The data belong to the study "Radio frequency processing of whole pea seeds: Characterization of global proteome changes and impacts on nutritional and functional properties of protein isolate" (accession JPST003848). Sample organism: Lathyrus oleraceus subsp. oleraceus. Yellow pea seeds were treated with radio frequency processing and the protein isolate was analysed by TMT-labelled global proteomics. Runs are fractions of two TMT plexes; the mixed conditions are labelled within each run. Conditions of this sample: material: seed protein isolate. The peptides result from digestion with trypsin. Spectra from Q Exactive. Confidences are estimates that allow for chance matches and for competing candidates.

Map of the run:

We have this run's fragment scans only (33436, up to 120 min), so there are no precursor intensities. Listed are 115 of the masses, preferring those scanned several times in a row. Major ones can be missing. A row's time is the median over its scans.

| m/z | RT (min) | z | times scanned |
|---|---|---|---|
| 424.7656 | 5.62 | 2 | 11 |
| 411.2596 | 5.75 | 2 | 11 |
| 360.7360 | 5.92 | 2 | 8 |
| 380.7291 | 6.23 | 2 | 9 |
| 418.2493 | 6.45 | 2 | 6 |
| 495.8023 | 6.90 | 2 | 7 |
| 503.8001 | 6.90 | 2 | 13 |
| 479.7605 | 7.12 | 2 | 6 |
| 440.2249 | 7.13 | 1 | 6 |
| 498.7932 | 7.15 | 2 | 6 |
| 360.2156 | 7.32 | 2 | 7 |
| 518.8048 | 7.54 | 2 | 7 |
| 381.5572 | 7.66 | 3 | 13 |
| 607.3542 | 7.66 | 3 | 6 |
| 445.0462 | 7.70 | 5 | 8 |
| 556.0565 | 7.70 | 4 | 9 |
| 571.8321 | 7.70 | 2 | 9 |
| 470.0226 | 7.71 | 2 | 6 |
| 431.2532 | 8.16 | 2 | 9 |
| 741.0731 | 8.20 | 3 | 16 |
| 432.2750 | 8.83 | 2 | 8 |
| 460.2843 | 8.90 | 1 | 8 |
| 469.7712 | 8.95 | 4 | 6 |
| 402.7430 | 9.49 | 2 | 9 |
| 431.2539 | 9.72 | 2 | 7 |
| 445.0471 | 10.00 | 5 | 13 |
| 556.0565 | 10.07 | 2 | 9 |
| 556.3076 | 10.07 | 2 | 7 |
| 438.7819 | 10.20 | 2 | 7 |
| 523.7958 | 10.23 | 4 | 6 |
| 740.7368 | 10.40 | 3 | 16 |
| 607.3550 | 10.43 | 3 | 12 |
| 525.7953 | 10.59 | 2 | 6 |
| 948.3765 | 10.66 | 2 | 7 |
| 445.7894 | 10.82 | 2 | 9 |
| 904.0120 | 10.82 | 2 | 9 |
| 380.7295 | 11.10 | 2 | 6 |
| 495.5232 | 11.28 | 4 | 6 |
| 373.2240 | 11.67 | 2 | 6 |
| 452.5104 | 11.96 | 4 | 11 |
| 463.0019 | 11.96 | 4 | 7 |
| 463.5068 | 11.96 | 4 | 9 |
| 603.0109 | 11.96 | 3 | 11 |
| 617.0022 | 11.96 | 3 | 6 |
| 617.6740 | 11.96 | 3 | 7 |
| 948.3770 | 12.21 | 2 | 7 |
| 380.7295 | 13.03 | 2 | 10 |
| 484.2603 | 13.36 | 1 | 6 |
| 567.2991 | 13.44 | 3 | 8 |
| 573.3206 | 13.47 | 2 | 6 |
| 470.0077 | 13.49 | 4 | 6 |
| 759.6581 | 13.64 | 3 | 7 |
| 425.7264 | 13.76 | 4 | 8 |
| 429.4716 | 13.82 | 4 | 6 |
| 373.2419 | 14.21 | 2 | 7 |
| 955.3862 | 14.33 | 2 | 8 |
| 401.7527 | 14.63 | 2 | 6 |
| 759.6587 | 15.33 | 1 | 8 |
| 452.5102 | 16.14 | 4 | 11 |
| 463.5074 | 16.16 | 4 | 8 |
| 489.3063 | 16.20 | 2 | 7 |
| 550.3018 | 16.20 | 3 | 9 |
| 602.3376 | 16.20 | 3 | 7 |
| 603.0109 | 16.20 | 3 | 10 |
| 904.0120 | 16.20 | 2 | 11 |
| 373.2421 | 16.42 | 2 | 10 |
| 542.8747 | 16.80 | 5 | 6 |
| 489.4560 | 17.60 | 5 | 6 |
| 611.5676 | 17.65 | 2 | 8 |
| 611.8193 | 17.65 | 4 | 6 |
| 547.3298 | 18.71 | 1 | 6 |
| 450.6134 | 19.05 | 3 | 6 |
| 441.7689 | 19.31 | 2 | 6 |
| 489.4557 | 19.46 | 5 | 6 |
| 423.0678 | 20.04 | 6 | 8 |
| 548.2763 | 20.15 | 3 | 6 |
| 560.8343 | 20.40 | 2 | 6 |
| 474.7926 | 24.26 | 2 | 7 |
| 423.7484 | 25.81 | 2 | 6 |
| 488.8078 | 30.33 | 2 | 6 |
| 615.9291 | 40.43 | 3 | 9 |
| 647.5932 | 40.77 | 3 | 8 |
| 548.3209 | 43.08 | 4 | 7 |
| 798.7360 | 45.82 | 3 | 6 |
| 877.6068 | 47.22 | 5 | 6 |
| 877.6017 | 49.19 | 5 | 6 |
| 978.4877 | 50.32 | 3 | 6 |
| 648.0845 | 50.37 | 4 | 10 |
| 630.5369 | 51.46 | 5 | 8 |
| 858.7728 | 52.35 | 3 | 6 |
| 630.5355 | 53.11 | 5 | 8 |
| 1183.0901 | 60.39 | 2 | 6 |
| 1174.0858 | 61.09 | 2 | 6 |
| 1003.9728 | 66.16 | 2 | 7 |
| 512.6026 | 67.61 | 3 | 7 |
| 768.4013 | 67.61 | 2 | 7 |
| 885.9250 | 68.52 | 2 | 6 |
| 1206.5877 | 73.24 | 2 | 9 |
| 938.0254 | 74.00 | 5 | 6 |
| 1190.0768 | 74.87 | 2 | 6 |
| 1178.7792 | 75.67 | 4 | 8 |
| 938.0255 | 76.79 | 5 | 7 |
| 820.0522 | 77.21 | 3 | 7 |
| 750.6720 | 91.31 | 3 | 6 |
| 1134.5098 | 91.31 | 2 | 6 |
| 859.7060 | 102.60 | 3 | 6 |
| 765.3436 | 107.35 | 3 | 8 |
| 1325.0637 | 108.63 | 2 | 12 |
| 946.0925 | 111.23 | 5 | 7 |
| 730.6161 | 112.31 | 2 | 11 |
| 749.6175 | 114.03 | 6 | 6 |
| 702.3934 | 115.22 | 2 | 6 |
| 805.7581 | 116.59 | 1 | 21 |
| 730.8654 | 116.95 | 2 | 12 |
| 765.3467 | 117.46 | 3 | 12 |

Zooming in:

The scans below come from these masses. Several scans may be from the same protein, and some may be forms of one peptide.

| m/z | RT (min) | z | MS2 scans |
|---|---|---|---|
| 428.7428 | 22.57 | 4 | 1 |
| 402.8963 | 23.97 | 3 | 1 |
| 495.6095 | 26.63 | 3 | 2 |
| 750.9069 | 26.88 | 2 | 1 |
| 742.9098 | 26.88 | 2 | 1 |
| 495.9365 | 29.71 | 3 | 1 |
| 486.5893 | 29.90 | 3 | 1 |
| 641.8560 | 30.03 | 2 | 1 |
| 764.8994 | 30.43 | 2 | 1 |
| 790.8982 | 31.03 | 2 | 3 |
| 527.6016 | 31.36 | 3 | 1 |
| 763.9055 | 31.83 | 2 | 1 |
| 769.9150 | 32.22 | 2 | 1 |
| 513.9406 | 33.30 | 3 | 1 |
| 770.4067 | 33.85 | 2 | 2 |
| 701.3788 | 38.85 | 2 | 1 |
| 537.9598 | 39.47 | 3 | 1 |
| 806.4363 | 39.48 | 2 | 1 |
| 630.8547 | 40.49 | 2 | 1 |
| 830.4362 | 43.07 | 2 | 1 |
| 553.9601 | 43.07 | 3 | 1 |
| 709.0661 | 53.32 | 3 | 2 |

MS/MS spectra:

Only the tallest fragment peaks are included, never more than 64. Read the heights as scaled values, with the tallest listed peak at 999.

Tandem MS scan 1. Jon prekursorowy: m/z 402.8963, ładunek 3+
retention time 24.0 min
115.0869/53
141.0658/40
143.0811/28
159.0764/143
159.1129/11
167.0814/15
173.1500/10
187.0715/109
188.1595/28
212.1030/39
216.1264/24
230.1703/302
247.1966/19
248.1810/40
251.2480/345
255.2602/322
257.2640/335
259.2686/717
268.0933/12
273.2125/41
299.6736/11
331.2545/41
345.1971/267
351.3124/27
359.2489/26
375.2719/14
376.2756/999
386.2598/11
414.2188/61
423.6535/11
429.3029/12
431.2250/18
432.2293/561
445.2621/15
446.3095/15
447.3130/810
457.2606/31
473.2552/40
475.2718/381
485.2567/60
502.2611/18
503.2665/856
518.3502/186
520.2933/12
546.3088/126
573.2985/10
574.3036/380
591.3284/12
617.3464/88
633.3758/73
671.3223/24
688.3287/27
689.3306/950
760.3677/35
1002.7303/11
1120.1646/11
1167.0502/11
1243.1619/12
Identified fragments: [(115.0869, "internal-AA-28"), (141.0658, "internal-SA-18"), (143.0811, "internal-AA"), (159.0764, "internal-SA"), (187.0715, "internal-AD"), (230.1703, "cleaved tag"), (345.1971, "b1"), (359.2489, "y1-17"), (376.2756, "y1"), (414.2188, "b2-18"), (429.3029, "y2-18"), (432.2293, "b2"), (447.3130, "y2"), (475.2718, "a3"), (485.2567, "b3-18"), (503.2665, "b3"), (518.3502, "y3"), (546.3088, "a4"), (574.3036, "b4"), (633.3758, "y4"), (671.3223, "b5-18"), (689.3306, "b5"), (760.3677, "b6")]
First choice: (+229.16)-DSAADAAK(+229.16)
ID confidence: very strong, 99%
Also possible: none
Protein: Late embryogenesis abundant protein ECP63-like domain-containing protein (KIW84_031478, A0A9D4XRX4)

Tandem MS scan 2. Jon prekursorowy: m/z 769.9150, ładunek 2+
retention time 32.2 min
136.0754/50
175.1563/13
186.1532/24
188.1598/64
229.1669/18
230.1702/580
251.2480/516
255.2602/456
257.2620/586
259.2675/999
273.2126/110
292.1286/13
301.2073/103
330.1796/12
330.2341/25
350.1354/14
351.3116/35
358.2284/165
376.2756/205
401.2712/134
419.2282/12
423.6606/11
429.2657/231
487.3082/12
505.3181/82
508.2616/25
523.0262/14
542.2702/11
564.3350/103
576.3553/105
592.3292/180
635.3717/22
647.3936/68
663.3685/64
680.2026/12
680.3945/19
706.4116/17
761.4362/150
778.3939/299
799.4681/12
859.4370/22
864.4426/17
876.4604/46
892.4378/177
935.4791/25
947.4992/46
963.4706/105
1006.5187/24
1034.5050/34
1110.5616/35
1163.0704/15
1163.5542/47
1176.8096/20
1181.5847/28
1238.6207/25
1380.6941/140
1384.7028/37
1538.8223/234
Identified fragments: [(136.0754, "Imm-Y"), (230.1702, "cleaved tag"), (273.2126, "a1"), (292.1286, "internal-GAY"), (301.2073, "b1"), (330.2341, "a2"), (350.1354, "internal-YAD"), (358.2284, "b2"), (376.2756, "y1"), (401.2712, "a3"), (429.2657, "b3"), (487.3082, "y2-18"), (505.3181, "y2"), (564.3350, "a4"), (576.3553, "y3"), (592.3292, "b4"), (635.3717, "a5"), (647.3936, "y4"), (663.3685, "b5"), (761.4362, "y5"), (778.3939, "b6"), (859.4370, "y6-17"), (864.4426, "a7"), (876.4604, "y6"), (892.4378, "b7"), (935.4791, "a8"), (947.4992, "y7"), (963.4706, "b8"), (1006.5187, "a9"), (1034.5050, "b9"), (1110.5616, "y8"), (1163.5542, "b10"), (1238.6207, "y10"), (1538.8223, "precursor")]
First choice: (+229.16)-AGAYADNAAEK(+229.16)
ID confidence: very strong, 99%
Also possible: none
Protein: Late embryogenesis abundant protein ECP63-like domain-containing protein (KIW84_031478, A0A9D4XRX4)

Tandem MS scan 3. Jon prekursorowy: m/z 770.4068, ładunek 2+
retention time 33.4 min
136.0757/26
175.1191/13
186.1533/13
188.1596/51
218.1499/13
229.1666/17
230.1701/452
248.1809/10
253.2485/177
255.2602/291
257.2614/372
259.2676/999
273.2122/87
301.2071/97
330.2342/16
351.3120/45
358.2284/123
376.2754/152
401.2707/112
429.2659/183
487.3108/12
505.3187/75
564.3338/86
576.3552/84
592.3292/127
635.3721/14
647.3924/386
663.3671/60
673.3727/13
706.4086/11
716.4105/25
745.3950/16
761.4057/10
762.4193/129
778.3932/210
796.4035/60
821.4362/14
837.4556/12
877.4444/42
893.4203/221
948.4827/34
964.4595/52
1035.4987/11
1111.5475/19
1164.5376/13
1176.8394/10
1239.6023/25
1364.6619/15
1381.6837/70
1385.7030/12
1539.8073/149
Against scan 2, the neutral mass is about 0.98 Da heavier. Shared peaks include scan 2's b3, b4, b5, b6, y1, y2, y3 and y4. Shifted by that mass: scan 2's b7 to 893.4203, b8 to 964.4595, b9 to 1035.4987, b10 to 1164.5376, y5 to 762.4193.
Identified fragments: [(136.0757, "Imm-Y"), (230.1701, "cleaved tag"), (273.2122, "a1"), (301.2071, "b1"), (330.2342, "a2"), (358.2284, "b2"), (376.2754, "y1"), (401.2707, "a3"), (429.2659, "b3"), (487.3108, "y2-18"), (505.3187, "y2"), (564.3338, "a4"), (576.3552, "y3"), (592.3292, "b4"), (635.3721, "a5"), (647.3924, "y4"), (663.3671, "b5"), (745.3950, "y5-17"), (761.4057, "precursor-18(2+)"), (762.4193, "y5"), (778.3932, "b6"), (877.4444, "y6"), (893.4203, "b7"), (948.4827, "y7"), (964.4595, "b8"), (1035.4987, "b9"), (1111.5475, "y8"), (1164.5376, "b10"), (1239.6023, "y10"), (1539.8073, "precursor")]
First choice: (+229.16)-AGAYADN(+0.98)AAEK(+229.16)
ID confidence: very strong, 99%
Also possible: none
Protein: Late embryogenesis abundant protein ECP63-like domain-containing protein (KIW84_031478, A0A9D4XRX4)

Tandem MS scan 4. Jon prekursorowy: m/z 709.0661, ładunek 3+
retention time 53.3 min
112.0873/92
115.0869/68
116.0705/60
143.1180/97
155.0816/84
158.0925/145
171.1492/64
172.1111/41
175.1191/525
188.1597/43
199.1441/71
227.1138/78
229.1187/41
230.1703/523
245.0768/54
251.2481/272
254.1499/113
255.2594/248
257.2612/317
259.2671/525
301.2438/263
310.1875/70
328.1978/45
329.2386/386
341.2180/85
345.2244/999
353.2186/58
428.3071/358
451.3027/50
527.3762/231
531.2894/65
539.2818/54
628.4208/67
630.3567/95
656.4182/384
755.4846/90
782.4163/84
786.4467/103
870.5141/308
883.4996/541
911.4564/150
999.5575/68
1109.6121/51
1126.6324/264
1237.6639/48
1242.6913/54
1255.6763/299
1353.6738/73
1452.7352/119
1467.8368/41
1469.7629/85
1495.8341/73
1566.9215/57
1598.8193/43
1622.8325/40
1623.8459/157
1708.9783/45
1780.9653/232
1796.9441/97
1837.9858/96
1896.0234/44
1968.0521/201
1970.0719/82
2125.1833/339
Identified fragments: [(112.0873, "Imm-R-17"), (155.0816, "internal-PG"), (158.0925, "y1-17"), (171.1492, "internal-VV-28"), (175.1191, "y1"), (199.1441, "internal-VV"), (229.1187, "internal-VE"), (230.1703, "cleaved tag"), (245.0768, "internal-DE"), (254.1499, "internal-PGV"), (301.2438, "a1"), (328.1978, "y3-17"), (329.2386, "b1"), (345.2244, "y3"), (353.2186, "internal-PGVV"), (428.3071, "b2"), (527.3762, "b3"), (531.2894, "y5"), (539.2818, "internal-PGVVAD"), (628.4208, "a4"), (630.3567, "y6"), (656.4182, "b4"), (755.4846, "b5"), (786.4467, "y8"), (870.5141, "b6"), (883.4996, "y9"), (999.5575, "b7"), (1109.6121, "y11-17"), (1126.6324, "y11"), (1237.6639, "y12-18"), (1242.6913, "b9"), (1255.6763, "y12"), (1353.6738, "y13-17"), (1452.7352, "y14-17"), (1467.8368, "a12"), (1469.7629, "y14"), (1495.8341, "b12"), (1598.8193, "y15"), (1780.9653, "b15"), (1796.9441, "y17"), (1837.9858, "b16"), (2125.1833, "precursor")]
First choice: (+229.16)-VVVEVDESRPGVVADGLR
ID confidence: very strong, 99%
Also possible: none
Protein: Late embryogenesis abundant protein ECP63-like domain-containing protein (KIW84_031478, A0A9D4XRX4)

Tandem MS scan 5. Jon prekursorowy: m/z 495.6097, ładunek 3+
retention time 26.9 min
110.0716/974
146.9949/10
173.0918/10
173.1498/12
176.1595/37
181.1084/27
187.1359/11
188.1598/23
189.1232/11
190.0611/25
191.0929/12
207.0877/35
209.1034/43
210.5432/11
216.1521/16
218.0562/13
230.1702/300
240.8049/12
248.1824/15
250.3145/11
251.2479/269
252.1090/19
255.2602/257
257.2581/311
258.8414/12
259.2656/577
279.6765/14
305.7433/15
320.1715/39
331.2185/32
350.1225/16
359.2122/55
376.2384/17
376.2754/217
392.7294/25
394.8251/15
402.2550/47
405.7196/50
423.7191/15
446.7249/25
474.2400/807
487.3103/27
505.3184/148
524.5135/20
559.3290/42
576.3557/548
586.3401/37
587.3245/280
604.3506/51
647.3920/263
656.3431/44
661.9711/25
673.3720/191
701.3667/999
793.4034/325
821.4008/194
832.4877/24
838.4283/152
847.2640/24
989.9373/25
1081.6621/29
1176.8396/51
Identified fragments: [(110.0716, "Imm-H"), (181.1084, "internal-HA-28"), (209.1034, "internal-HA"), (230.1702, "cleaved tag"), (252.1090, "internal-NH"), (279.6765, "y3-18(2+)"), (331.2185, "a1"), (359.2122, "b1"), (376.2754, "y1"), (392.7294, "y5(2+)"), (446.7249, "b6-17(2+)"), (474.2400, "b2"), (487.3103, "y2-18"), (505.3184, "y2"), (559.3290, "a3"), (576.3557, "y3"), (587.3245, "b3"), (647.3920, "y4"), (673.3720, "a4"), (701.3667, "b4"), (821.4008, "b5-17"), (838.4283, "b5")]
First choice: (+229.16)-EDINHAAEK(+229.16)
ID confidence: very strong, 99%
Also possible: none
Protein: Late embryogenesis abundant protein ECP63-like domain-containing protein (KIW84_031478, A0A9D4XRX4)

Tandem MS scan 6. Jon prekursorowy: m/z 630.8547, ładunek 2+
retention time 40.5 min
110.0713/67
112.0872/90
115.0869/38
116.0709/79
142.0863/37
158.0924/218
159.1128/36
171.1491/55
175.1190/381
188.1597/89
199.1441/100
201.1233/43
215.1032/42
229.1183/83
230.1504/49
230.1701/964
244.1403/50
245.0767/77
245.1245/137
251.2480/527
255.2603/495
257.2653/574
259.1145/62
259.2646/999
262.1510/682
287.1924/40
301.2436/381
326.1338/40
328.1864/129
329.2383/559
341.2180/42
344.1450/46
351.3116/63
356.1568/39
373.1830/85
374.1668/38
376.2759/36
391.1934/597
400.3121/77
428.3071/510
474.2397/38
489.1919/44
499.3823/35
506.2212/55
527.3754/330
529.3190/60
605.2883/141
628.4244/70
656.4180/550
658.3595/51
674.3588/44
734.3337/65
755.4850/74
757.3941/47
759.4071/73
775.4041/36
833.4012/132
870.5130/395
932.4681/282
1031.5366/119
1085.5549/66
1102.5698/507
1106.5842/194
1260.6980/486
Against scan 4, the neutral mass is about 864.48 Da lighter. Shared peaks include that scan's b1, b2, b3, b4, b5, b6 and y1. Moved by the same mass: scan 4's y11 to 262.1510 (y2 here), y12 to 391.1934 (y3 here), y14 to 605.2883 (y5 here), y15 to 734.3337 (y6 here), y17 to 932.4681 (y8 here).
Identified fragments: [(112.0872, "Imm-R-17"), (158.0924, "y1-17"), (171.1491, "internal-VV-28"), (175.1190, "y1"), (199.1441, "internal-VV"), (201.1233, "internal-VE-28"), (215.1032, "internal-VD"), (229.1183, "internal-VE"), (230.1701, "cleaved tag"), (244.1403, "y2-18"), (245.0767, "internal-DE"), (245.1245, "y2-17"), (262.1510, "y2"), (301.2436, "a1"), (326.1338, "internal-EVD-18"), (328.1864, "internal-VVE"), (329.2383, "b1"), (344.1450, "internal-EVD"), (373.1830, "y3-18"), (374.1668, "y3-17"), (391.1934, "y3"), (400.3121, "a2"), (428.3071, "b2"), (489.1919, "y4-17"), (499.3823, "a3"), (506.2212, "y4"), (527.3754, "b3"), (605.2883, "y5"), (628.4244, "a4"), (656.4180, "b4"), (734.3337, "y6"), (755.4850, "b5"), (833.4012, "y7"), (870.5130, "b6"), (932.4681, "y8"), (1260.6980, "precursor")]
First choice: (+229.16)-VVVEVDESR
ID confidence: very strong, 99%
Also possible: none
Protein: Late embryogenesis abundant protein ECP63-like domain-containing protein (KIW84_031478, A0A9D4XRX4)

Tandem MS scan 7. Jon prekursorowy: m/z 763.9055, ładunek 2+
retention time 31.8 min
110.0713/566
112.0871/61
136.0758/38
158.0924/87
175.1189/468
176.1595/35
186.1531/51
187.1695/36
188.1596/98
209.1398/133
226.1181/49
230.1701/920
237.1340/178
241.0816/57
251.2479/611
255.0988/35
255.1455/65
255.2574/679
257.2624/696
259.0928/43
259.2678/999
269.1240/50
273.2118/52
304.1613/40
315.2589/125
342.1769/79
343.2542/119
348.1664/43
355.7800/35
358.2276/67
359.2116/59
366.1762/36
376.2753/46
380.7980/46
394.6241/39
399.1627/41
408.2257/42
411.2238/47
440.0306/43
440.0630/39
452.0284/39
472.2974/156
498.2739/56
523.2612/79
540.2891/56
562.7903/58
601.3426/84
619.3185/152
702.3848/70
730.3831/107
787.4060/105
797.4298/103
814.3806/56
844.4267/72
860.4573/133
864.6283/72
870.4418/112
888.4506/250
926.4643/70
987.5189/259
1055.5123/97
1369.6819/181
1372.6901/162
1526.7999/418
Identified fragments: [(110.0713, "Imm-H"), (112.0871, "Imm-R-17"), (158.0924, "y1-17"), (175.1189, "y1"), (230.1701, "cleaved tag"), (304.1613, "y2"), (315.2589, "a1"), (343.2542, "b1"), (348.1664, "internal-HVE-18"), (366.1762, "internal-HVE"), (472.2974, "b2"), (523.2612, "y4-17"), (540.2891, "y4"), (562.7903, "b8(2+)"), (601.3426, "b3"), (702.3848, "a4"), (730.3831, "b4"), (787.4060, "b5"), (797.4298, "y7"), (860.4573, "a6"), (870.4418, "b6-18"), (888.4506, "b6"), (926.4643, "y8"), (987.5189, "b7"), (1055.5123, "y9"), (1526.7999, "precursor")]
First choice: (+229.16)-LEEEGTVHVER
ID confidence: very strong, 99%
Also possible: none
Protein: Late embryogenesis abundant protein ECP63-like domain-containing protein (KIW84_031478, A0A9D4XRX4)

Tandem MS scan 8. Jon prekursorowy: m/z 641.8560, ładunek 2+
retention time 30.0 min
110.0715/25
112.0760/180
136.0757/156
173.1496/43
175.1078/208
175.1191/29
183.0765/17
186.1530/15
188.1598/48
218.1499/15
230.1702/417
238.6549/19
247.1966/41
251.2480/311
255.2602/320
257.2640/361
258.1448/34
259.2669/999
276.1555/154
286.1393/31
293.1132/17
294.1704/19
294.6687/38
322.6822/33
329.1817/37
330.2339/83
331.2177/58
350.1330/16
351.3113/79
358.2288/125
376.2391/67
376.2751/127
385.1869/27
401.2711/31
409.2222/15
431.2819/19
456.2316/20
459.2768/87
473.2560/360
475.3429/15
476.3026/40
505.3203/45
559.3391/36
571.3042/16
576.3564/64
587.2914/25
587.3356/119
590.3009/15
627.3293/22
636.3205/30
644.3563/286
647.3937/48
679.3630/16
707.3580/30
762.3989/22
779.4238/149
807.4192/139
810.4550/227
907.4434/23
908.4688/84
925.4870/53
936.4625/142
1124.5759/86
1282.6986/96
Identified fragments: [(136.0757, "Imm-Y"), (230.1702, "cleaved tag"), (330.2339, "a1"), (350.1330, "internal-N(+0.98)YA"), (358.2288, "b1"), (376.2751, "y1"), (456.2316, "b2-17"), (473.2560, "b2"), (505.3203, "y2"), (576.3564, "y3"), (636.3205, "b3"), (647.3937, "y4"), (679.3630, "a4"), (707.3580, "b4"), (810.4550, "y5"), (907.4434, "b6"), (925.4870, "y6"), (1282.6986, "precursor")]
First choice: (+229.16)-QN(+0.98)YAAEK(+229.16)
ID confidence: very strong, 99%
Also possible: none
Protein: Late embryogenesis abundant protein ECP63-like domain-containing protein (KIW84_031478, A0A9D4XRX4)

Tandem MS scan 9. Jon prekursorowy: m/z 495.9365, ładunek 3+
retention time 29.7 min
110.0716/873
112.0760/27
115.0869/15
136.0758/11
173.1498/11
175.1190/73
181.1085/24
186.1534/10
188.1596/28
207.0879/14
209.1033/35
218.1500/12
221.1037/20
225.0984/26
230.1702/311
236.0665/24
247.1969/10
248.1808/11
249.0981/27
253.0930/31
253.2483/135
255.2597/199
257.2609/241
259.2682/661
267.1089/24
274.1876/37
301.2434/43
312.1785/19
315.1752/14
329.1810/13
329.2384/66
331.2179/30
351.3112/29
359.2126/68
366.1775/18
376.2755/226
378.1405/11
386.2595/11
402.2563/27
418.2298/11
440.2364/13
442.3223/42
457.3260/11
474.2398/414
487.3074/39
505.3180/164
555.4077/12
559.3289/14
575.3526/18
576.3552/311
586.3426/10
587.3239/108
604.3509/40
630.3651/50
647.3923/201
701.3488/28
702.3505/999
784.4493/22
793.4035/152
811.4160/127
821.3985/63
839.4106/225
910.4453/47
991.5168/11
Compared with scan 5, this peptide measures about 0.98 Da heavier. Shared peaks include that scan's b1, b2, b3, y1, y2, y3 and y4. Moved by the same mass: scan 5's b4 to 702.3505, b5 to 839.4106.
Identified fragments: [(110.0716, "Imm-H"), (181.1085, "internal-HA-28"), (209.1033, "internal-HA"), (225.0984, "internal-N(+0.98)H-28"), (230.1702, "cleaved tag"), (253.0930, "internal-N(+0.98)H"), (331.2179, "a1"), (359.2126, "b1"), (366.1775, "internal-IN(+0.98)H"), (376.2755, "y1"), (474.2398, "b2"), (487.3074, "y2-18"), (505.3180, "y2"), (559.3289, "a3"), (576.3552, "y3"), (587.3239, "b3"), (630.3651, "y4-17"), (647.3923, "y4"), (702.3505, "b4"), (784.4493, "y5"), (811.4160, "a5"), (821.3985, "b5-18"), (839.4106, "b5"), (910.4453, "b6")]
First choice: (+229.16)-EDIN(+0.98)HAAEK(+229.16)
ID confidence: very strong, 99%
Also possible: none
Protein: Late embryogenesis abundant protein ECP63-like domain-containing protein (KIW84_031478, A0A9D4XRX4)

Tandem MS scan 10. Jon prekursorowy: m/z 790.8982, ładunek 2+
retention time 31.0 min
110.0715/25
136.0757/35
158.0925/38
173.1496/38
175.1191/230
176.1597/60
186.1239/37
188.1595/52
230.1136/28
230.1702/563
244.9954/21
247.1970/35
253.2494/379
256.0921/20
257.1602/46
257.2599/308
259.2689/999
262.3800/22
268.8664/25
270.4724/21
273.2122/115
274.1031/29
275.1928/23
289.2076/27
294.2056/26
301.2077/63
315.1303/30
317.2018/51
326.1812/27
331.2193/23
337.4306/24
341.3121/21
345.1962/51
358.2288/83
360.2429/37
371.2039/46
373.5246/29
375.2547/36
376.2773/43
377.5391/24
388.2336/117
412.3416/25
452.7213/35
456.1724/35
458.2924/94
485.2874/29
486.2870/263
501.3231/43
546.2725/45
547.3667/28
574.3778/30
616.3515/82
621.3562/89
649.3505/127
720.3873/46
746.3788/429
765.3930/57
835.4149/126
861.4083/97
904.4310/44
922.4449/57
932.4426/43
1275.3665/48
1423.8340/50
Identified fragments: [(136.0757, "Imm-Y"), (158.0925, "y1-17"), (175.1191, "y1"), (230.1136, "internal-SAA"), (230.1702, "cleaved tag"), (256.0921, "internal-ADS-18"), (257.1602, "y2-17"), (273.2122, "a1"), (274.1031, "internal-ADS"), (301.2077, "b1"), (315.1303, "internal-AEN"), (358.2288, "b2"), (371.2039, "y3-17"), (388.2336, "y3"), (458.2924, "a3"), (486.2870, "b3"), (621.3562, "a4"), (649.3505, "b4"), (720.3873, "b5"), (746.3788, "y7"), (835.4149, "b6"), (861.4083, "y8"), (904.4310, "b7-18"), (922.4449, "b7"), (932.4426, "y9")]
First choice: (+229.16)-AGQYADSAAENVR
ID confidence: very strong, 99%
Also possible: none
Protein: Late embryogenesis abundant protein ECP63-like domain-containing protein (KIW84_031478, A0A9D4XRX4)

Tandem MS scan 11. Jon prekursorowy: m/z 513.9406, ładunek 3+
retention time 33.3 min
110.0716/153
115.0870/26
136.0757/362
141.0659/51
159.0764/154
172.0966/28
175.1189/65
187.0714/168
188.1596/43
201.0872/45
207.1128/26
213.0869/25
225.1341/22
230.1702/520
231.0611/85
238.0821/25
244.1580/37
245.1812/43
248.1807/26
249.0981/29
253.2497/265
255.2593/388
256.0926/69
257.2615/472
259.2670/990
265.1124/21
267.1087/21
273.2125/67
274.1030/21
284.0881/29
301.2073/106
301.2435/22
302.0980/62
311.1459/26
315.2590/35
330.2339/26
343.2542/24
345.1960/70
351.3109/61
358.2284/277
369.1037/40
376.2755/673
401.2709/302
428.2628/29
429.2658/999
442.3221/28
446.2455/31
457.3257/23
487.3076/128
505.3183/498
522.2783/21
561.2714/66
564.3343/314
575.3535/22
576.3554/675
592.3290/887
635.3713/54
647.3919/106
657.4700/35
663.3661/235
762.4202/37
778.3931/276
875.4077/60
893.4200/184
The same neutral mass as scan 3, at another charge and at about the same time. Shared peaks include that scan's b5, b6, b7, y1, y2, y3, y4 and y5.
Identified fragments: [(136.0757, "Imm-Y"), (159.0764, "internal-AD-28"), (187.0714, "internal-AD"), (201.0872, "internal-AE"), (230.1702, "cleaved tag"), (231.0611, "internal-DN(+0.98)"), (244.1580, "y2-18(2+)"), (273.2125, "a1"), (301.2073, "b1"), (302.0980, "internal-ADN(+0.98)"), (330.2339, "a2"), (358.2284, "b2"), (376.2755, "y1"), (401.2709, "a3"), (429.2658, "b3"), (487.3076, "y2-18"), (505.3183, "y2"), (564.3343, "a4"), (576.3554, "y3"), (592.3290, "b4"), (635.3713, "a5"), (647.3919, "y4"), (663.3661, "b5"), (762.4202, "y5"), (778.3931, "b6"), (875.4077, "b7-18"), (893.4200, "b7")]
First choice: (+229.16)-AGAYADN(+0.98)AAEK(+229.16)
ID confidence: very strong, 99%
Also possible: none
Protein: Late embryogenesis abundant protein ECP63-like domain-containing protein (KIW84_031478, A0A9D4XRX4)

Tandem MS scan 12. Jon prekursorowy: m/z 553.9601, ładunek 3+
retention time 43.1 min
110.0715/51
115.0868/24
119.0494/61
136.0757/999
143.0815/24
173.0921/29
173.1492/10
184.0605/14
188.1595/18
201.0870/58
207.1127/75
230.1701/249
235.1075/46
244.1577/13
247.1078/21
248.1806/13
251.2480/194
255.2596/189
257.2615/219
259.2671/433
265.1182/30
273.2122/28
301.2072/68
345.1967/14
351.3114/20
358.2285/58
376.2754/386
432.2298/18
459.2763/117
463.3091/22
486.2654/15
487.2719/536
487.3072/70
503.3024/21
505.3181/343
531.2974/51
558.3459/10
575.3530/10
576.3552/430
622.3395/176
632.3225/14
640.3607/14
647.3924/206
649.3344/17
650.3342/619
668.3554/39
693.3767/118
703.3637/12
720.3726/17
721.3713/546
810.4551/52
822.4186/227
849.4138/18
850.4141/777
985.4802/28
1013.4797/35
Identified fragments: [(115.0868, "internal-AA-28"), (136.0757, "Imm-Y"), (143.0815, "internal-AA"), (173.0921, "internal-AE-28"), (201.0870, "internal-AE"), (207.1127, "internal-YA-28"), (230.1701, "cleaved tag"), (235.1075, "internal-YA"), (244.1577, "y2-18(2+)"), (273.2122, "a1"), (301.2072, "b1"), (358.2285, "b2"), (376.2754, "y1"), (459.2763, "a3"), (487.2719, "b3"), (487.3072, "y2-18"), (505.3181, "y2"), (558.3459, "y3-18"), (576.3552, "y3"), (622.3395, "a4"), (632.3225, "b4-18"), (647.3924, "y4"), (650.3342, "b4"), (693.3767, "a5"), (703.3637, "b5-18"), (721.3713, "b5"), (810.4551, "y5"), (822.4186, "a6"), (850.4141, "b6"), (985.4802, "a7"), (1013.4797, "b7")]
First choice: (+229.16)-AGEYAEYAAEK(+229.16)
ID confidence: very strong, 99%
Also possible: none
Protein: Late embryogenesis abundant protein ECP63-like domain-containing protein (KIW84_031478, A0A9D4XRX4)

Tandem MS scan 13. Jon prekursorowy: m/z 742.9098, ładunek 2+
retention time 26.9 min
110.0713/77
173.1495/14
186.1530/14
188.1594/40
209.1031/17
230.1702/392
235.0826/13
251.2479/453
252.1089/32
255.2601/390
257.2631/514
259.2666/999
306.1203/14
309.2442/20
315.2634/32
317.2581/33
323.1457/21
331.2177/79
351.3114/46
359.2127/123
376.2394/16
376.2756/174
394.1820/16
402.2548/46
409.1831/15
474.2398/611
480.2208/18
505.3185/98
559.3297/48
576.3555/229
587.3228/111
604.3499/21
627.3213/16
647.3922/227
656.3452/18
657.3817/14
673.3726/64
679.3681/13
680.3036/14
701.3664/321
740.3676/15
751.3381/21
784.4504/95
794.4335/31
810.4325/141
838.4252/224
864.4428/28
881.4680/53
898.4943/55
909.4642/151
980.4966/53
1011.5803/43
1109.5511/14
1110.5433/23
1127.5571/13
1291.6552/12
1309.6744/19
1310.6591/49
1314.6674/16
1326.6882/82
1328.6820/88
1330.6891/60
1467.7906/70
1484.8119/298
Same neutral mass as scan 5, at another charge and at about the same time. Shared peaks include that scan's b2, b3, b4, b5, y1, y2, y3 and y4.
Identified fragments: [(110.0713, "Imm-H"), (230.1702, "cleaved tag"), (323.1457, "internal-NHA"), (331.2177, "a1"), (359.2127, "b1"), (376.2756, "y1"), (394.1820, "internal-NHAA"), (409.1831, "internal-HAAE"), (474.2398, "b2"), (480.2208, "internal-DINH"), (505.3185, "y2"), (559.3297, "a3"), (576.3555, "y3"), (587.3228, "b3"), (647.3922, "y4"), (673.3726, "a4"), (701.3664, "b4"), (784.4504, "y5"), (810.4325, "a5"), (838.4252, "b5"), (881.4680, "y6-17"), (898.4943, "y6"), (909.4642, "b6"), (980.4966, "b7"), (1011.5803, "y7"), (1109.5511, "b8"), (1484.8119, "precursor")]
First choice: (+229.16)-EDINHAAEK(+229.16)
ID confidence: very strong, 99%
Also possible: none
Protein: Late embryogenesis abundant protein ECP63-like domain-containing protein (KIW84_031478, A0A9D4XRX4)

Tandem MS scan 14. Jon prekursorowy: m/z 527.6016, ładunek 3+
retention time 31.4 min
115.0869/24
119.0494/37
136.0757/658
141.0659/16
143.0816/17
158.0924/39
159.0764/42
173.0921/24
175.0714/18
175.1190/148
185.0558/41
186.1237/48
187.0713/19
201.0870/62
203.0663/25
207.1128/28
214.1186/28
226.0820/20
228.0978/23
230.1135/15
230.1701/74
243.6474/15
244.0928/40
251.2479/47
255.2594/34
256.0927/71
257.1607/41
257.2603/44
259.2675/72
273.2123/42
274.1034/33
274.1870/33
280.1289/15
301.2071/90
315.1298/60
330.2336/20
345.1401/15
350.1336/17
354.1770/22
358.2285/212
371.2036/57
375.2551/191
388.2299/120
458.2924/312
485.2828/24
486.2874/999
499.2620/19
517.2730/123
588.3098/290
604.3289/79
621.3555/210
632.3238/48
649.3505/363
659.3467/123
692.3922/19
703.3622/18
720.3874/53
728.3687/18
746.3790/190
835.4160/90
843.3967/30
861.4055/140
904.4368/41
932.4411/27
The same neutral mass as scan 10, at another charge and at about the same time. Shared peaks include that scan's b4, b5, b6, y1, y3, y7, y8 and y9.
Identified fragments: [(115.0869, "internal-AA-28"), (136.0757, "Imm-Y"), (141.0659, "internal-SA-18"), (143.0816, "internal-AA"), (158.0924, "y1-17"), (159.0764, "internal-SA"), (173.0921, "internal-AE-28"), (175.0714, "internal-DS-28"), (175.1190, "y1"), (185.0558, "internal-DS-18"), (186.1237, "internal-NV-28"), (187.0713, "internal-AD"), (201.0870, "internal-AE"), (203.0663, "internal-DS"), (214.1186, "internal-NV"), (226.0820, "internal-EN-18"), (230.1135, "internal-SAA"), (230.1701, "cleaved tag"), (244.0928, "internal-EN"), (256.0927, "internal-ADS-18"), (257.1607, "y2-17"), (273.2123, "a1"), (274.1034, "internal-ADS"), (274.1870, "y2"), (301.2071, "b1"), (315.1298, "internal-AEN"), (330.2336, "a2"), (345.1401, "internal-ADSA"), (350.1336, "internal-YAD"), (358.2285, "b2"), (371.2036, "y3-17"), (388.2299, "y3"), (458.2924, "a3"), (486.2874, "b3"), (499.2620, "y4-18"), (517.2730, "y4"), (588.3098, "y5"), (621.3555, "a4"), (632.3238, "b4-17"), (649.3505, "b4"), (659.3467, "y6"), (692.3922, "a5"), (703.3622, "b5-17"), (720.3874, "b5"), (728.3687, "y7-18"), (746.3790, "y7"), (835.4160, "b6"), (843.3967, "y8-18"), (861.4055, "y8"), (904.4368, "b7-18"), (932.4411, "y9")]
First choice: (+229.16)-AGQYADSAAENVR
ID confidence: very strong, 99%
Also possible: none
Protein: Late embryogenesis abundant protein ECP63-like domain-containing protein (KIW84_031478, A0A9D4XRX4)

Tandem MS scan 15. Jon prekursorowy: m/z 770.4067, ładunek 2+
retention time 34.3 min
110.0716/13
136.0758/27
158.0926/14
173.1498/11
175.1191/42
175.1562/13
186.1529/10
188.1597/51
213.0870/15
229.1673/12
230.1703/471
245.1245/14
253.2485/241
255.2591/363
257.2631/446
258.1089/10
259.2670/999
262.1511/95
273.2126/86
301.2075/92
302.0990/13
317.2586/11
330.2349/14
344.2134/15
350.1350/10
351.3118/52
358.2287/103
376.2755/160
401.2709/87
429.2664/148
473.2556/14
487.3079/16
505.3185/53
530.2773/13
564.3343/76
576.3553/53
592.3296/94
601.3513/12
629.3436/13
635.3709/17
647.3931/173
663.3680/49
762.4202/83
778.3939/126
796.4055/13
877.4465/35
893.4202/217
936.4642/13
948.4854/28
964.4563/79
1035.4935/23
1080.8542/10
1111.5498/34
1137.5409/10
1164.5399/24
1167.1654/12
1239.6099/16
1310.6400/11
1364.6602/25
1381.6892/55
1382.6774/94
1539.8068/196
The same precursor as scan 3. Recurring here: that scan's y2, y3, y4, y5, y6, y7, y8 and y10.
Identified fragments: [(136.0758, "Imm-Y"), (230.1703, "cleaved tag"), (258.1089, "internal-N(+0.98)AA"), (273.2126, "a1"), (301.2075, "b1"), (302.0990, "internal-ADN(+0.98)"), (330.2349, "a2"), (350.1350, "internal-YAD"), (358.2287, "b2"), (376.2755, "y1"), (401.2709, "a3"), (429.2664, "b3"), (487.3079, "y2-18"), (505.3185, "y2"), (564.3343, "a4"), (576.3553, "y3"), (592.3296, "b4"), (635.3709, "a5"), (647.3931, "y4"), (663.3680, "b5"), (762.4202, "y5"), (778.3939, "b6"), (877.4465, "y6"), (893.4202, "b7"), (936.4642, "a8"), (948.4854, "y7"), (964.4563, "b8"), (1035.4935, "b9"), (1111.5498, "y8"), (1164.5399, "b10"), (1239.6099, "y10"), (1539.8068, "precursor")]
First choice: (+229.16)-AGAYADN(+0.98)AAEK(+229.16)
ID confidence: very strong, 99%
Also possible: none
Protein: Late embryogenesis abundant protein ECP63-like domain-containing protein (KIW84_031478, A0A9D4XRX4)

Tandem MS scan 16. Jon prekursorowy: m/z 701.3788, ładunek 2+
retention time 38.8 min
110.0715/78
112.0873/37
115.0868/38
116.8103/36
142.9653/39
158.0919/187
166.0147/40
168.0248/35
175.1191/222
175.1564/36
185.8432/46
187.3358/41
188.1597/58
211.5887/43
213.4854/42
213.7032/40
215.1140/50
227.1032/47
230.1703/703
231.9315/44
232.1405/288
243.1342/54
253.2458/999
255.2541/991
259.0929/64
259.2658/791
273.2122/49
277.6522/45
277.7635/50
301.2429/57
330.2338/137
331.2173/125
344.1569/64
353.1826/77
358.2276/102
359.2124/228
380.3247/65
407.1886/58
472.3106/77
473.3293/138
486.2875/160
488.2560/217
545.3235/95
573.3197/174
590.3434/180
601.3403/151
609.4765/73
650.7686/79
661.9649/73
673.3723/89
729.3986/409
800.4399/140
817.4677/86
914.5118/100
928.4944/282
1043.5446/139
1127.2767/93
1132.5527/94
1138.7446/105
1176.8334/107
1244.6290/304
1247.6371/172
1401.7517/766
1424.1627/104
Identified fragments: [(112.0873, "Imm-R-17"), (158.0919, "y1-17"), (175.1191, "y1"), (215.1140, "y2-17"), (230.1703, "cleaved tag"), (232.1405, "y2"), (331.2173, "a1"), (344.1569, "y3-17"), (359.2124, "b1"), (488.2560, "b2"), (601.3403, "b3"), (729.3986, "b4"), (800.4399, "b5"), (914.5118, "y8"), (928.4944, "b6"), (1043.5446, "y9"), (1401.7517, "precursor")]
First choice: (+229.16)-EELQAQIEGR
ID confidence: very strong, 99%
Also possible: none
Protein: Cytochrome c oxidase subunit 5b-2 (coxVb, Q0KKQ8)

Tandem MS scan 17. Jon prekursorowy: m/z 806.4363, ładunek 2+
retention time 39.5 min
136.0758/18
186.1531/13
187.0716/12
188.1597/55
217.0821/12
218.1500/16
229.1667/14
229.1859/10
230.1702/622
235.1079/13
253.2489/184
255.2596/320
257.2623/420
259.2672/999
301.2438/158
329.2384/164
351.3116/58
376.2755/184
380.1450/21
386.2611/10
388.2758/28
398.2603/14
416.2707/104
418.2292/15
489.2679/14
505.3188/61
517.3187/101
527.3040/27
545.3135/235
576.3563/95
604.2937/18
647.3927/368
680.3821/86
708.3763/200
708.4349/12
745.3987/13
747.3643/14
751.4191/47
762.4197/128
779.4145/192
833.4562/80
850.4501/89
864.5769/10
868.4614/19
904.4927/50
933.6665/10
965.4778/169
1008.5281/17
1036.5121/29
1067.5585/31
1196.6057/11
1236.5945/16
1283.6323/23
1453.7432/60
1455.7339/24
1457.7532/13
Identified fragments: [(136.0758, "Imm-Y"), (187.0716, "internal-AN(+0.98)"), (217.0821, "internal-SE"), (230.1702, "cleaved tag"), (235.1079, "internal-YA"), (301.2438, "a1"), (329.2384, "b1"), (376.2755, "y1"), (380.1450, "internal-SEY"), (388.2758, "a2"), (398.2603, "b2-18"), (416.2707, "b2"), (505.3188, "y2"), (517.3187, "a3"), (527.3040, "b3-18"), (545.3135, "b3"), (576.3563, "y3"), (647.3927, "y4"), (680.3821, "a4"), (708.3763, "b4"), (745.3987, "y5-17"), (751.4191, "a5"), (762.4197, "y5"), (779.4145, "b5"), (833.4562, "y6"), (850.4501, "b6"), (904.4927, "y7"), (965.4778, "b7"), (1036.5121, "b8"), (1067.5585, "y8"), (1196.6057, "y9"), (1236.5945, "b10"), (1283.6323, "y10")]
First choice: (+229.16)-VSEYAAN(+0.98)AAEK(+229.16)
ID confidence: very strong, 99%
Also possible: none
Protein: Late embryogenesis abundant protein ECP63-like domain-containing protein (KIW84_031478, A0A9D4XRX4)

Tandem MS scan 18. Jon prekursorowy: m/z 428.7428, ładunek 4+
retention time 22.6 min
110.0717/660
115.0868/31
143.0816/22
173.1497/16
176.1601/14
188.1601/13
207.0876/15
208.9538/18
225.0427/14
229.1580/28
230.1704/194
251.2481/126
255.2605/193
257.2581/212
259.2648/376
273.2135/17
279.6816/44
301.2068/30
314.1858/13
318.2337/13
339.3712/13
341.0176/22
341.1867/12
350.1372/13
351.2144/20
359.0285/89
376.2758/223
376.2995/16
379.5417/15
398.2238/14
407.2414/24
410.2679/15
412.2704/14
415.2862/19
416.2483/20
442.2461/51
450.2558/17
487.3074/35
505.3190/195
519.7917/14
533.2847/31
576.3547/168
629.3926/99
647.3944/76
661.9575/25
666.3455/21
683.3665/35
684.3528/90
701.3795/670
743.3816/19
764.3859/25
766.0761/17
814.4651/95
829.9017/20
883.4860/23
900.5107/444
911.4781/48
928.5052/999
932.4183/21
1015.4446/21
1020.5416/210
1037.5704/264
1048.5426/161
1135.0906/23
Compared with scan 5, this peptide measures about 227.13 Da heavier. Recurring here: that scan's y1, y2, y3 and y4. Shifted by that mass: scan 5's b2 to 701.3795 (b4 here), b3 to 814.4651 (b5 here), b4 to 928.5052 (b6 here).
Identified fragments: [(110.0717, "Imm-H"), (115.0868, "internal-AA-28"), (143.0816, "internal-AA"), (229.1580, "b2(2+)"), (230.1704, "cleaved tag"), (273.2135, "a1"), (301.2068, "b1"), (376.2758, "y1"), (379.5417, "b8(3+)"), (487.3074, "y2-18"), (505.3190, "y2"), (533.2847, "b7(2+)"), (576.3547, "y3"), (647.3944, "y4"), (683.3665, "b4-18"), (684.3528, "b4-17"), (701.3795, "b4"), (814.4651, "b5"), (900.5107, "a6"), (911.4781, "b6-17"), (928.5052, "b6"), (1048.5426, "b7-17")]
First choice: (+229.16)-AREDINHAAEK(+229.16)
ID confidence: very strong, 99%
Also possible: none
Protein: Late embryogenesis abundant protein ECP63-like domain-containing protein (KIW84_031478, A0A9D4XRX4)

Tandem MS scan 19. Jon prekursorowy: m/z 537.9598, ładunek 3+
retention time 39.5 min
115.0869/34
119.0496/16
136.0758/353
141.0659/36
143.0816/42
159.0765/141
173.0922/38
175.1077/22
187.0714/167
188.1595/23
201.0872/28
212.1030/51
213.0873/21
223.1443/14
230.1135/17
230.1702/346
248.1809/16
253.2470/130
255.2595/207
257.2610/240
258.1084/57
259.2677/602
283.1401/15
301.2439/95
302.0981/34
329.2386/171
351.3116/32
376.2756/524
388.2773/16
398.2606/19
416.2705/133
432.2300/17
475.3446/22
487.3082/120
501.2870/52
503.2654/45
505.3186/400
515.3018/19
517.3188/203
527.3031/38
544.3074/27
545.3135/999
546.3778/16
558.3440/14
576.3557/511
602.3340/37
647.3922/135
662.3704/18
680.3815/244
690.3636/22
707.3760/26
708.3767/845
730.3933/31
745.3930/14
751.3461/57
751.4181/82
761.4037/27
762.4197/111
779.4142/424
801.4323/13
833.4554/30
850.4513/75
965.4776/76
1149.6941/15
Same neutral mass as scan 17, in a different charge state and at about the same time. Shared peaks include scan 17's b6, b7, y1, y2, y3, y4, y5 and y6.
Identified fragments: [(115.0869, "internal-AA-28"), (136.0758, "Imm-Y"), (143.0816, "internal-AA"), (159.0765, "internal-AN(+0.98)-28"), (173.0922, "internal-AE-28"), (187.0714, "internal-AN(+0.98)"), (201.0872, "internal-AE"), (230.1702, "cleaved tag"), (258.1084, "internal-AAN(+0.98)"), (301.2439, "a1"), (329.2386, "b1"), (376.2756, "y1"), (388.2773, "a2"), (398.2606, "b2-18"), (416.2705, "b2"), (487.3082, "y2-18"), (505.3186, "y2"), (517.3188, "a3"), (527.3031, "b3-18"), (545.3135, "b3"), (558.3440, "y3-18"), (576.3557, "y3"), (647.3922, "y4"), (680.3815, "a4"), (690.3636, "b4-18"), (708.3767, "b4"), (745.3930, "y5-17"), (751.4181, "a5"), (761.4037, "b5-18"), (762.4197, "y5"), (779.4142, "b5"), (833.4554, "y6"), (850.4513, "b6"), (965.4776, "b7")]
First choice: (+229.16)-VSEYAAN(+0.98)AAEK(+229.16)
ID confidence: very strong, 99%
Also possible: none
Protein: Late embryogenesis abundant protein ECP63-like domain-containing protein (KIW84_031478, A0A9D4XRX4)

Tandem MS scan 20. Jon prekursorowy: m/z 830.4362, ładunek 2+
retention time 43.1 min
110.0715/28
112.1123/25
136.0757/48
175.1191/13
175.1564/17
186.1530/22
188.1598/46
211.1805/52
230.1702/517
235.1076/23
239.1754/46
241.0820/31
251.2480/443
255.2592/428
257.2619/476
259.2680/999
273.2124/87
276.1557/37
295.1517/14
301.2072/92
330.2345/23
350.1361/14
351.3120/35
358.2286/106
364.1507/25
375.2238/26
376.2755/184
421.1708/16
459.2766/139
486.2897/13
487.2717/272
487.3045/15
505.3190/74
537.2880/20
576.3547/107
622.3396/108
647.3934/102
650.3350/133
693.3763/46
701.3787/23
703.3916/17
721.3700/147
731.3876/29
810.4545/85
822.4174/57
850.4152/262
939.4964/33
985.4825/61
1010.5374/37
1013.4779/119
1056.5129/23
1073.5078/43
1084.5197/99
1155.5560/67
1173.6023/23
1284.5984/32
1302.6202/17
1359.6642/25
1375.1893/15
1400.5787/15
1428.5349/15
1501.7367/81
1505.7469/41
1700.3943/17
Same neutral mass as scan 12, in a different charge state and at about the same time. The peaks in common include that scan's b5, b6, b7, y1, y2, y3, y4 and y5.
Identified fragments: [(136.0757, "Imm-Y"), (230.1702, "cleaved tag"), (273.2124, "a1"), (301.2072, "b1"), (330.2345, "a2"), (350.1361, "internal-GEY"), (358.2286, "b2"), (364.1507, "internal-EYA"), (376.2755, "y1"), (421.1708, "internal-GEYA"), (459.2766, "a3"), (487.2717, "b3"), (487.3045, "y2-18"), (505.3190, "y2"), (576.3547, "y3"), (622.3396, "a4"), (647.3934, "y4"), (650.3350, "b4"), (693.3763, "a5"), (721.3700, "b5"), (810.4545, "y5"), (822.4174, "a6"), (850.4152, "b6"), (939.4964, "y6"), (985.4825, "a7"), (1010.5374, "y7"), (1013.4779, "b7"), (1084.5197, "b8"), (1155.5560, "b9"), (1173.6023, "y8"), (1284.5984, "b10"), (1359.6642, "y10")]
First choice: (+229.16)-AGEYAEYAAEK(+229.16)
ID confidence: very strong, 99%
Also possible: none
Protein: Late embryogenesis abundant protein ECP63-like domain-containing protein (KIW84_031478, A0A9D4XRX4)

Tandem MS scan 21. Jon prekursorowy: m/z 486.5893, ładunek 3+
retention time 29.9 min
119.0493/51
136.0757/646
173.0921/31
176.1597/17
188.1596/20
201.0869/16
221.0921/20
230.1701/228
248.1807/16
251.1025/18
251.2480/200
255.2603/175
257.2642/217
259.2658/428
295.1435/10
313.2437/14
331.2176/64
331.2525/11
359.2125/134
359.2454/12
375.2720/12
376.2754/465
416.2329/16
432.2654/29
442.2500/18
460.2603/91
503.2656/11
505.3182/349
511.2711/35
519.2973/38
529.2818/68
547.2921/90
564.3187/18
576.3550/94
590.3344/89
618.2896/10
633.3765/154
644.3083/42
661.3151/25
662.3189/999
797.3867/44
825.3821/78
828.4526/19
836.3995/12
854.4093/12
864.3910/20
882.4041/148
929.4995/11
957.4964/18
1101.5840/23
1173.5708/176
Identified fragments: [(136.0757, "Imm-Y"), (173.0921, "internal-AE-28"), (201.0869, "internal-AE"), (221.0921, "internal-YG"), (230.1701, "cleaved tag"), (331.2176, "a1"), (359.2125, "b1"), (359.2454, "y1-17"), (376.2754, "y1"), (432.2654, "a2"), (442.2500, "b2-18"), (460.2603, "b2"), (505.3182, "y2"), (519.2973, "a3"), (529.2818, "b3-18"), (547.2921, "b3"), (576.3550, "y3"), (633.3765, "y4"), (644.3083, "b4-18"), (662.3189, "b4"), (797.3867, "a5"), (825.3821, "b5"), (854.4093, "a6"), (864.3910, "b6-18"), (882.4041, "b6")]
First choice: (+229.16)-ETSDYGAEK(+229.16)
ID confidence: very strong, 99%
Also possible: none
Protein: Late embryogenesis abundant protein ECP63-like domain-containing protein (KIW84_031478, A0A9D4XRX4)

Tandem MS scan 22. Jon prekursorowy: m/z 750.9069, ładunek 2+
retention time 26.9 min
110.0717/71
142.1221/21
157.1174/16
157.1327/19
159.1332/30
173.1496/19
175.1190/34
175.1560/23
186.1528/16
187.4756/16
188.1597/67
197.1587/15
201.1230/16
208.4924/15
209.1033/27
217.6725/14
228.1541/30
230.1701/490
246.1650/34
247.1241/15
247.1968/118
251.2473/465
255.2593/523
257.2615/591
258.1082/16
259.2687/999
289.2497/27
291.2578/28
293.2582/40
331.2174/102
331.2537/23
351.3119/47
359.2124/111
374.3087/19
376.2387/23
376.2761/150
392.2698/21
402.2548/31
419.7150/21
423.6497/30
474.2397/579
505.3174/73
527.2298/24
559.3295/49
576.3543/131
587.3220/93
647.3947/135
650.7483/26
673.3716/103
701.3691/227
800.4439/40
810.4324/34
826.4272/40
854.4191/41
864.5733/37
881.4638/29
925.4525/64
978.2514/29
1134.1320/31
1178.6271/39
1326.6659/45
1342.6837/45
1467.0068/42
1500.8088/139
Compared with scan 5, the neutral mass is about 15.99 Da heavier. Shared peaks include scan 5's b1, b2, b3, b4, y1, y2, y3 and y4. Shifted by that mass: scan 5's b5 to 854.4191.
Identified fragments: [(110.0717, "Imm-H"), (230.1701, "cleaved tag"), (331.2174, "a1"), (359.2124, "b1"), (376.2761, "y1"), (474.2397, "b2"), (505.3174, "y2"), (559.3295, "a3"), (576.3543, "y3"), (587.3220, "b3"), (647.3947, "y4"), (673.3716, "a4"), (701.3691, "b4"), (800.4439, "y5"), (826.4272, "a5"), (854.4191, "b5"), (925.4525, "b6"), (1500.8088, "precursor")]
First choice: (+229.16)-EDINH(+15.99)AAEK(+229.16)
ID confidence: strong, 90%
Also possible: none
Protein: Late embryogenesis abundant protein ECP63-like domain-containing protein (KIW84_031478, A0A9D4XRX4)

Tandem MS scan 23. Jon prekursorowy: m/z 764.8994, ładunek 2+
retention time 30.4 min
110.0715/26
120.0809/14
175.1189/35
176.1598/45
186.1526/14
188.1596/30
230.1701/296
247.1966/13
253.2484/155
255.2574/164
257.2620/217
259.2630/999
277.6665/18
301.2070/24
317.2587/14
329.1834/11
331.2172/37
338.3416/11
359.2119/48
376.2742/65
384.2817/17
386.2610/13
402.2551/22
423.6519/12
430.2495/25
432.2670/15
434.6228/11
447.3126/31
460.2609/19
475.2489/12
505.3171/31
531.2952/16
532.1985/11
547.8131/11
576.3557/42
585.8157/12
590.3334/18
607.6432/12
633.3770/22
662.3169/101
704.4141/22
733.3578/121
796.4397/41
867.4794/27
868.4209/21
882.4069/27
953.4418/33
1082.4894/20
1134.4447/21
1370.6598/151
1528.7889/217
Compared with scan 21, this peptide measures about 71.04 Da heavier. Recurring here: that scan's b1, b2, b4 and b6. Shifted by that mass: scan 21's y1 to 447.3126 (y2 here), y2 to 576.3557 (y3 here), y4 to 704.4141 (y5 here).
Identified fragments: [(230.1701, "cleaved tag"), (331.2172, "a1"), (359.2119, "b1"), (432.2670, "a2"), (447.3126, "y2"), (460.2609, "b2"), (576.3557, "y3"), (662.3169, "b4"), (704.4141, "y5"), (867.4794, "y6"), (882.4069, "b6"), (953.4418, "b7"), (1082.4894, "b8"), (1528.7889, "precursor")]
First choice: (+229.16)-ETSDYGAEK(+229.16)A
ID confidence: strong, 90%
Also possible: none
Protein: Late embryogenesis abundant protein ECP63-like domain-containing protein (KIW84_031478, A0A9D4XRX4)

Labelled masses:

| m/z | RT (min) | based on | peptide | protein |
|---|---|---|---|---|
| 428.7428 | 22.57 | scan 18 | (+229.16)-AREDINHAAEK(+229.16) | Late embryogenesis abundant protein ECP63-like domain-containing protein (A0A9D4XRX4) |
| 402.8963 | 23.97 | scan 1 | (+229.16)-DSAADAAK(+229.16) | Late embryogenesis abundant protein ECP63-like domain-containing protein (A0A9D4XRX4) |
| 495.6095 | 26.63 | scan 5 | (+229.16)-EDINHAAEK(+229.16) | Late embryogenesis abundant protein ECP63-like domain-containing protein (A0A9D4XRX4) |
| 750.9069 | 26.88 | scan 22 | (+229.16)-EDINH(+15.99)AAEK(+229.16) | Late embryogenesis abundant protein ECP63-like domain-containing protein (A0A9D4XRX4) |
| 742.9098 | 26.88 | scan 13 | (+229.16)-EDINHAAEK(+229.16) | Late embryogenesis abundant protein ECP63-like domain-containing protein (A0A9D4XRX4) |
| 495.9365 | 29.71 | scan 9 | (+229.16)-EDIN(+0.98)HAAEK(+229.16) | Late embryogenesis abundant protein ECP63-like domain-containing protein (A0A9D4XRX4) |
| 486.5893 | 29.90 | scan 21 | (+229.16)-ETSDYGAEK(+229.16) | Late embryogenesis abundant protein ECP63-like domain-containing protein (A0A9D4XRX4) |
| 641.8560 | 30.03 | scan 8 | (+229.16)-QN(+0.98)YAAEK(+229.16) | Late embryogenesis abundant protein ECP63-like domain-containing protein (A0A9D4XRX4) |
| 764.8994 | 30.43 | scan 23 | (+229.16)-ETSDYGAEK(+229.16)A | Late embryogenesis abundant protein ECP63-like domain-containing protein (A0A9D4XRX4) |
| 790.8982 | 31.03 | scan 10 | (+229.16)-AGQYADSAAENVR | Late embryogenesis abundant protein ECP63-like domain-containing protein (A0A9D4XRX4) |
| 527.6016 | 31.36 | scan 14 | (+229.16)-AGQYADSAAENVR | Late embryogenesis abundant protein ECP63-like domain-containing protein (A0A9D4XRX4) |
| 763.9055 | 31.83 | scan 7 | (+229.16)-LEEEGTVHVER | Late embryogenesis abundant protein ECP63-like domain-containing protein (A0A9D4XRX4) |
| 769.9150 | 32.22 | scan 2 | (+229.16)-AGAYADNAAEK(+229.16) | Late embryogenesis abundant protein ECP63-like domain-containing protein (A0A9D4XRX4) |
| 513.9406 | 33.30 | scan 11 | (+229.16)-AGAYADN(+0.98)AAEK(+229.16) | Late embryogenesis abundant protein ECP63-like domain-containing protein (A0A9D4XRX4) |
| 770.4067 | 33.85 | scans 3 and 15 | (+229.16)-AGAYADN(+0.98)AAEK(+229.16) | Late embryogenesis abundant protein ECP63-like domain-containing protein (A0A9D4XRX4) |
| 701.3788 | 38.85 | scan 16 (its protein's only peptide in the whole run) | (+229.16)-EELQAQIEGR | coxVb (rests on one peptide) |
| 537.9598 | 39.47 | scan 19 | (+229.16)-VSEYAAN(+0.98)AAEK(+229.16) | Late embryogenesis abundant protein ECP63-like domain-containing protein (A0A9D4XRX4) |
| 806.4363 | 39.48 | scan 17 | (+229.16)-VSEYAAN(+0.98)AAEK(+229.16) | Late embryogenesis abundant protein ECP63-like domain-containing protein (A0A9D4XRX4) |
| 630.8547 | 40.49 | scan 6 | (+229.16)-VVVEVDESR | Late embryogenesis abundant protein ECP63-like domain-containing protein (A0A9D4XRX4) |
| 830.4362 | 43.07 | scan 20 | (+229.16)-AGEYAEYAAEK(+229.16) | Late embryogenesis abundant protein ECP63-like domain-containing protein (A0A9D4XRX4) |
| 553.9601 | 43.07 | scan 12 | (+229.16)-AGEYAEYAAEK(+229.16) | Late embryogenesis abundant protein ECP63-like domain-containing protein (A0A9D4XRX4) |
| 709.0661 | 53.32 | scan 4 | (+229.16)-VVVEVDESRPGVVADGLR | Late embryogenesis abundant protein ECP63-like domain-containing protein (A0A9D4XRX4) |

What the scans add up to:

- Scans 1, 2, 3, 4, 5, 6, 7, 8, 9, 10, 11, 12, 13, 14, 15, 17, 18, 19, 20, 21, 22 and 23: 13 peptides of Late embryogenesis abundant protein ECP63-like domain-containing protein (KIW84_031478, A0A9D4XRX4). These scans cover residues 105-114, 146-156, 167-179, 209-219, 230-240, 251-257, 275-285, 324-331, 374-391 and 411-421 of its 426 residues.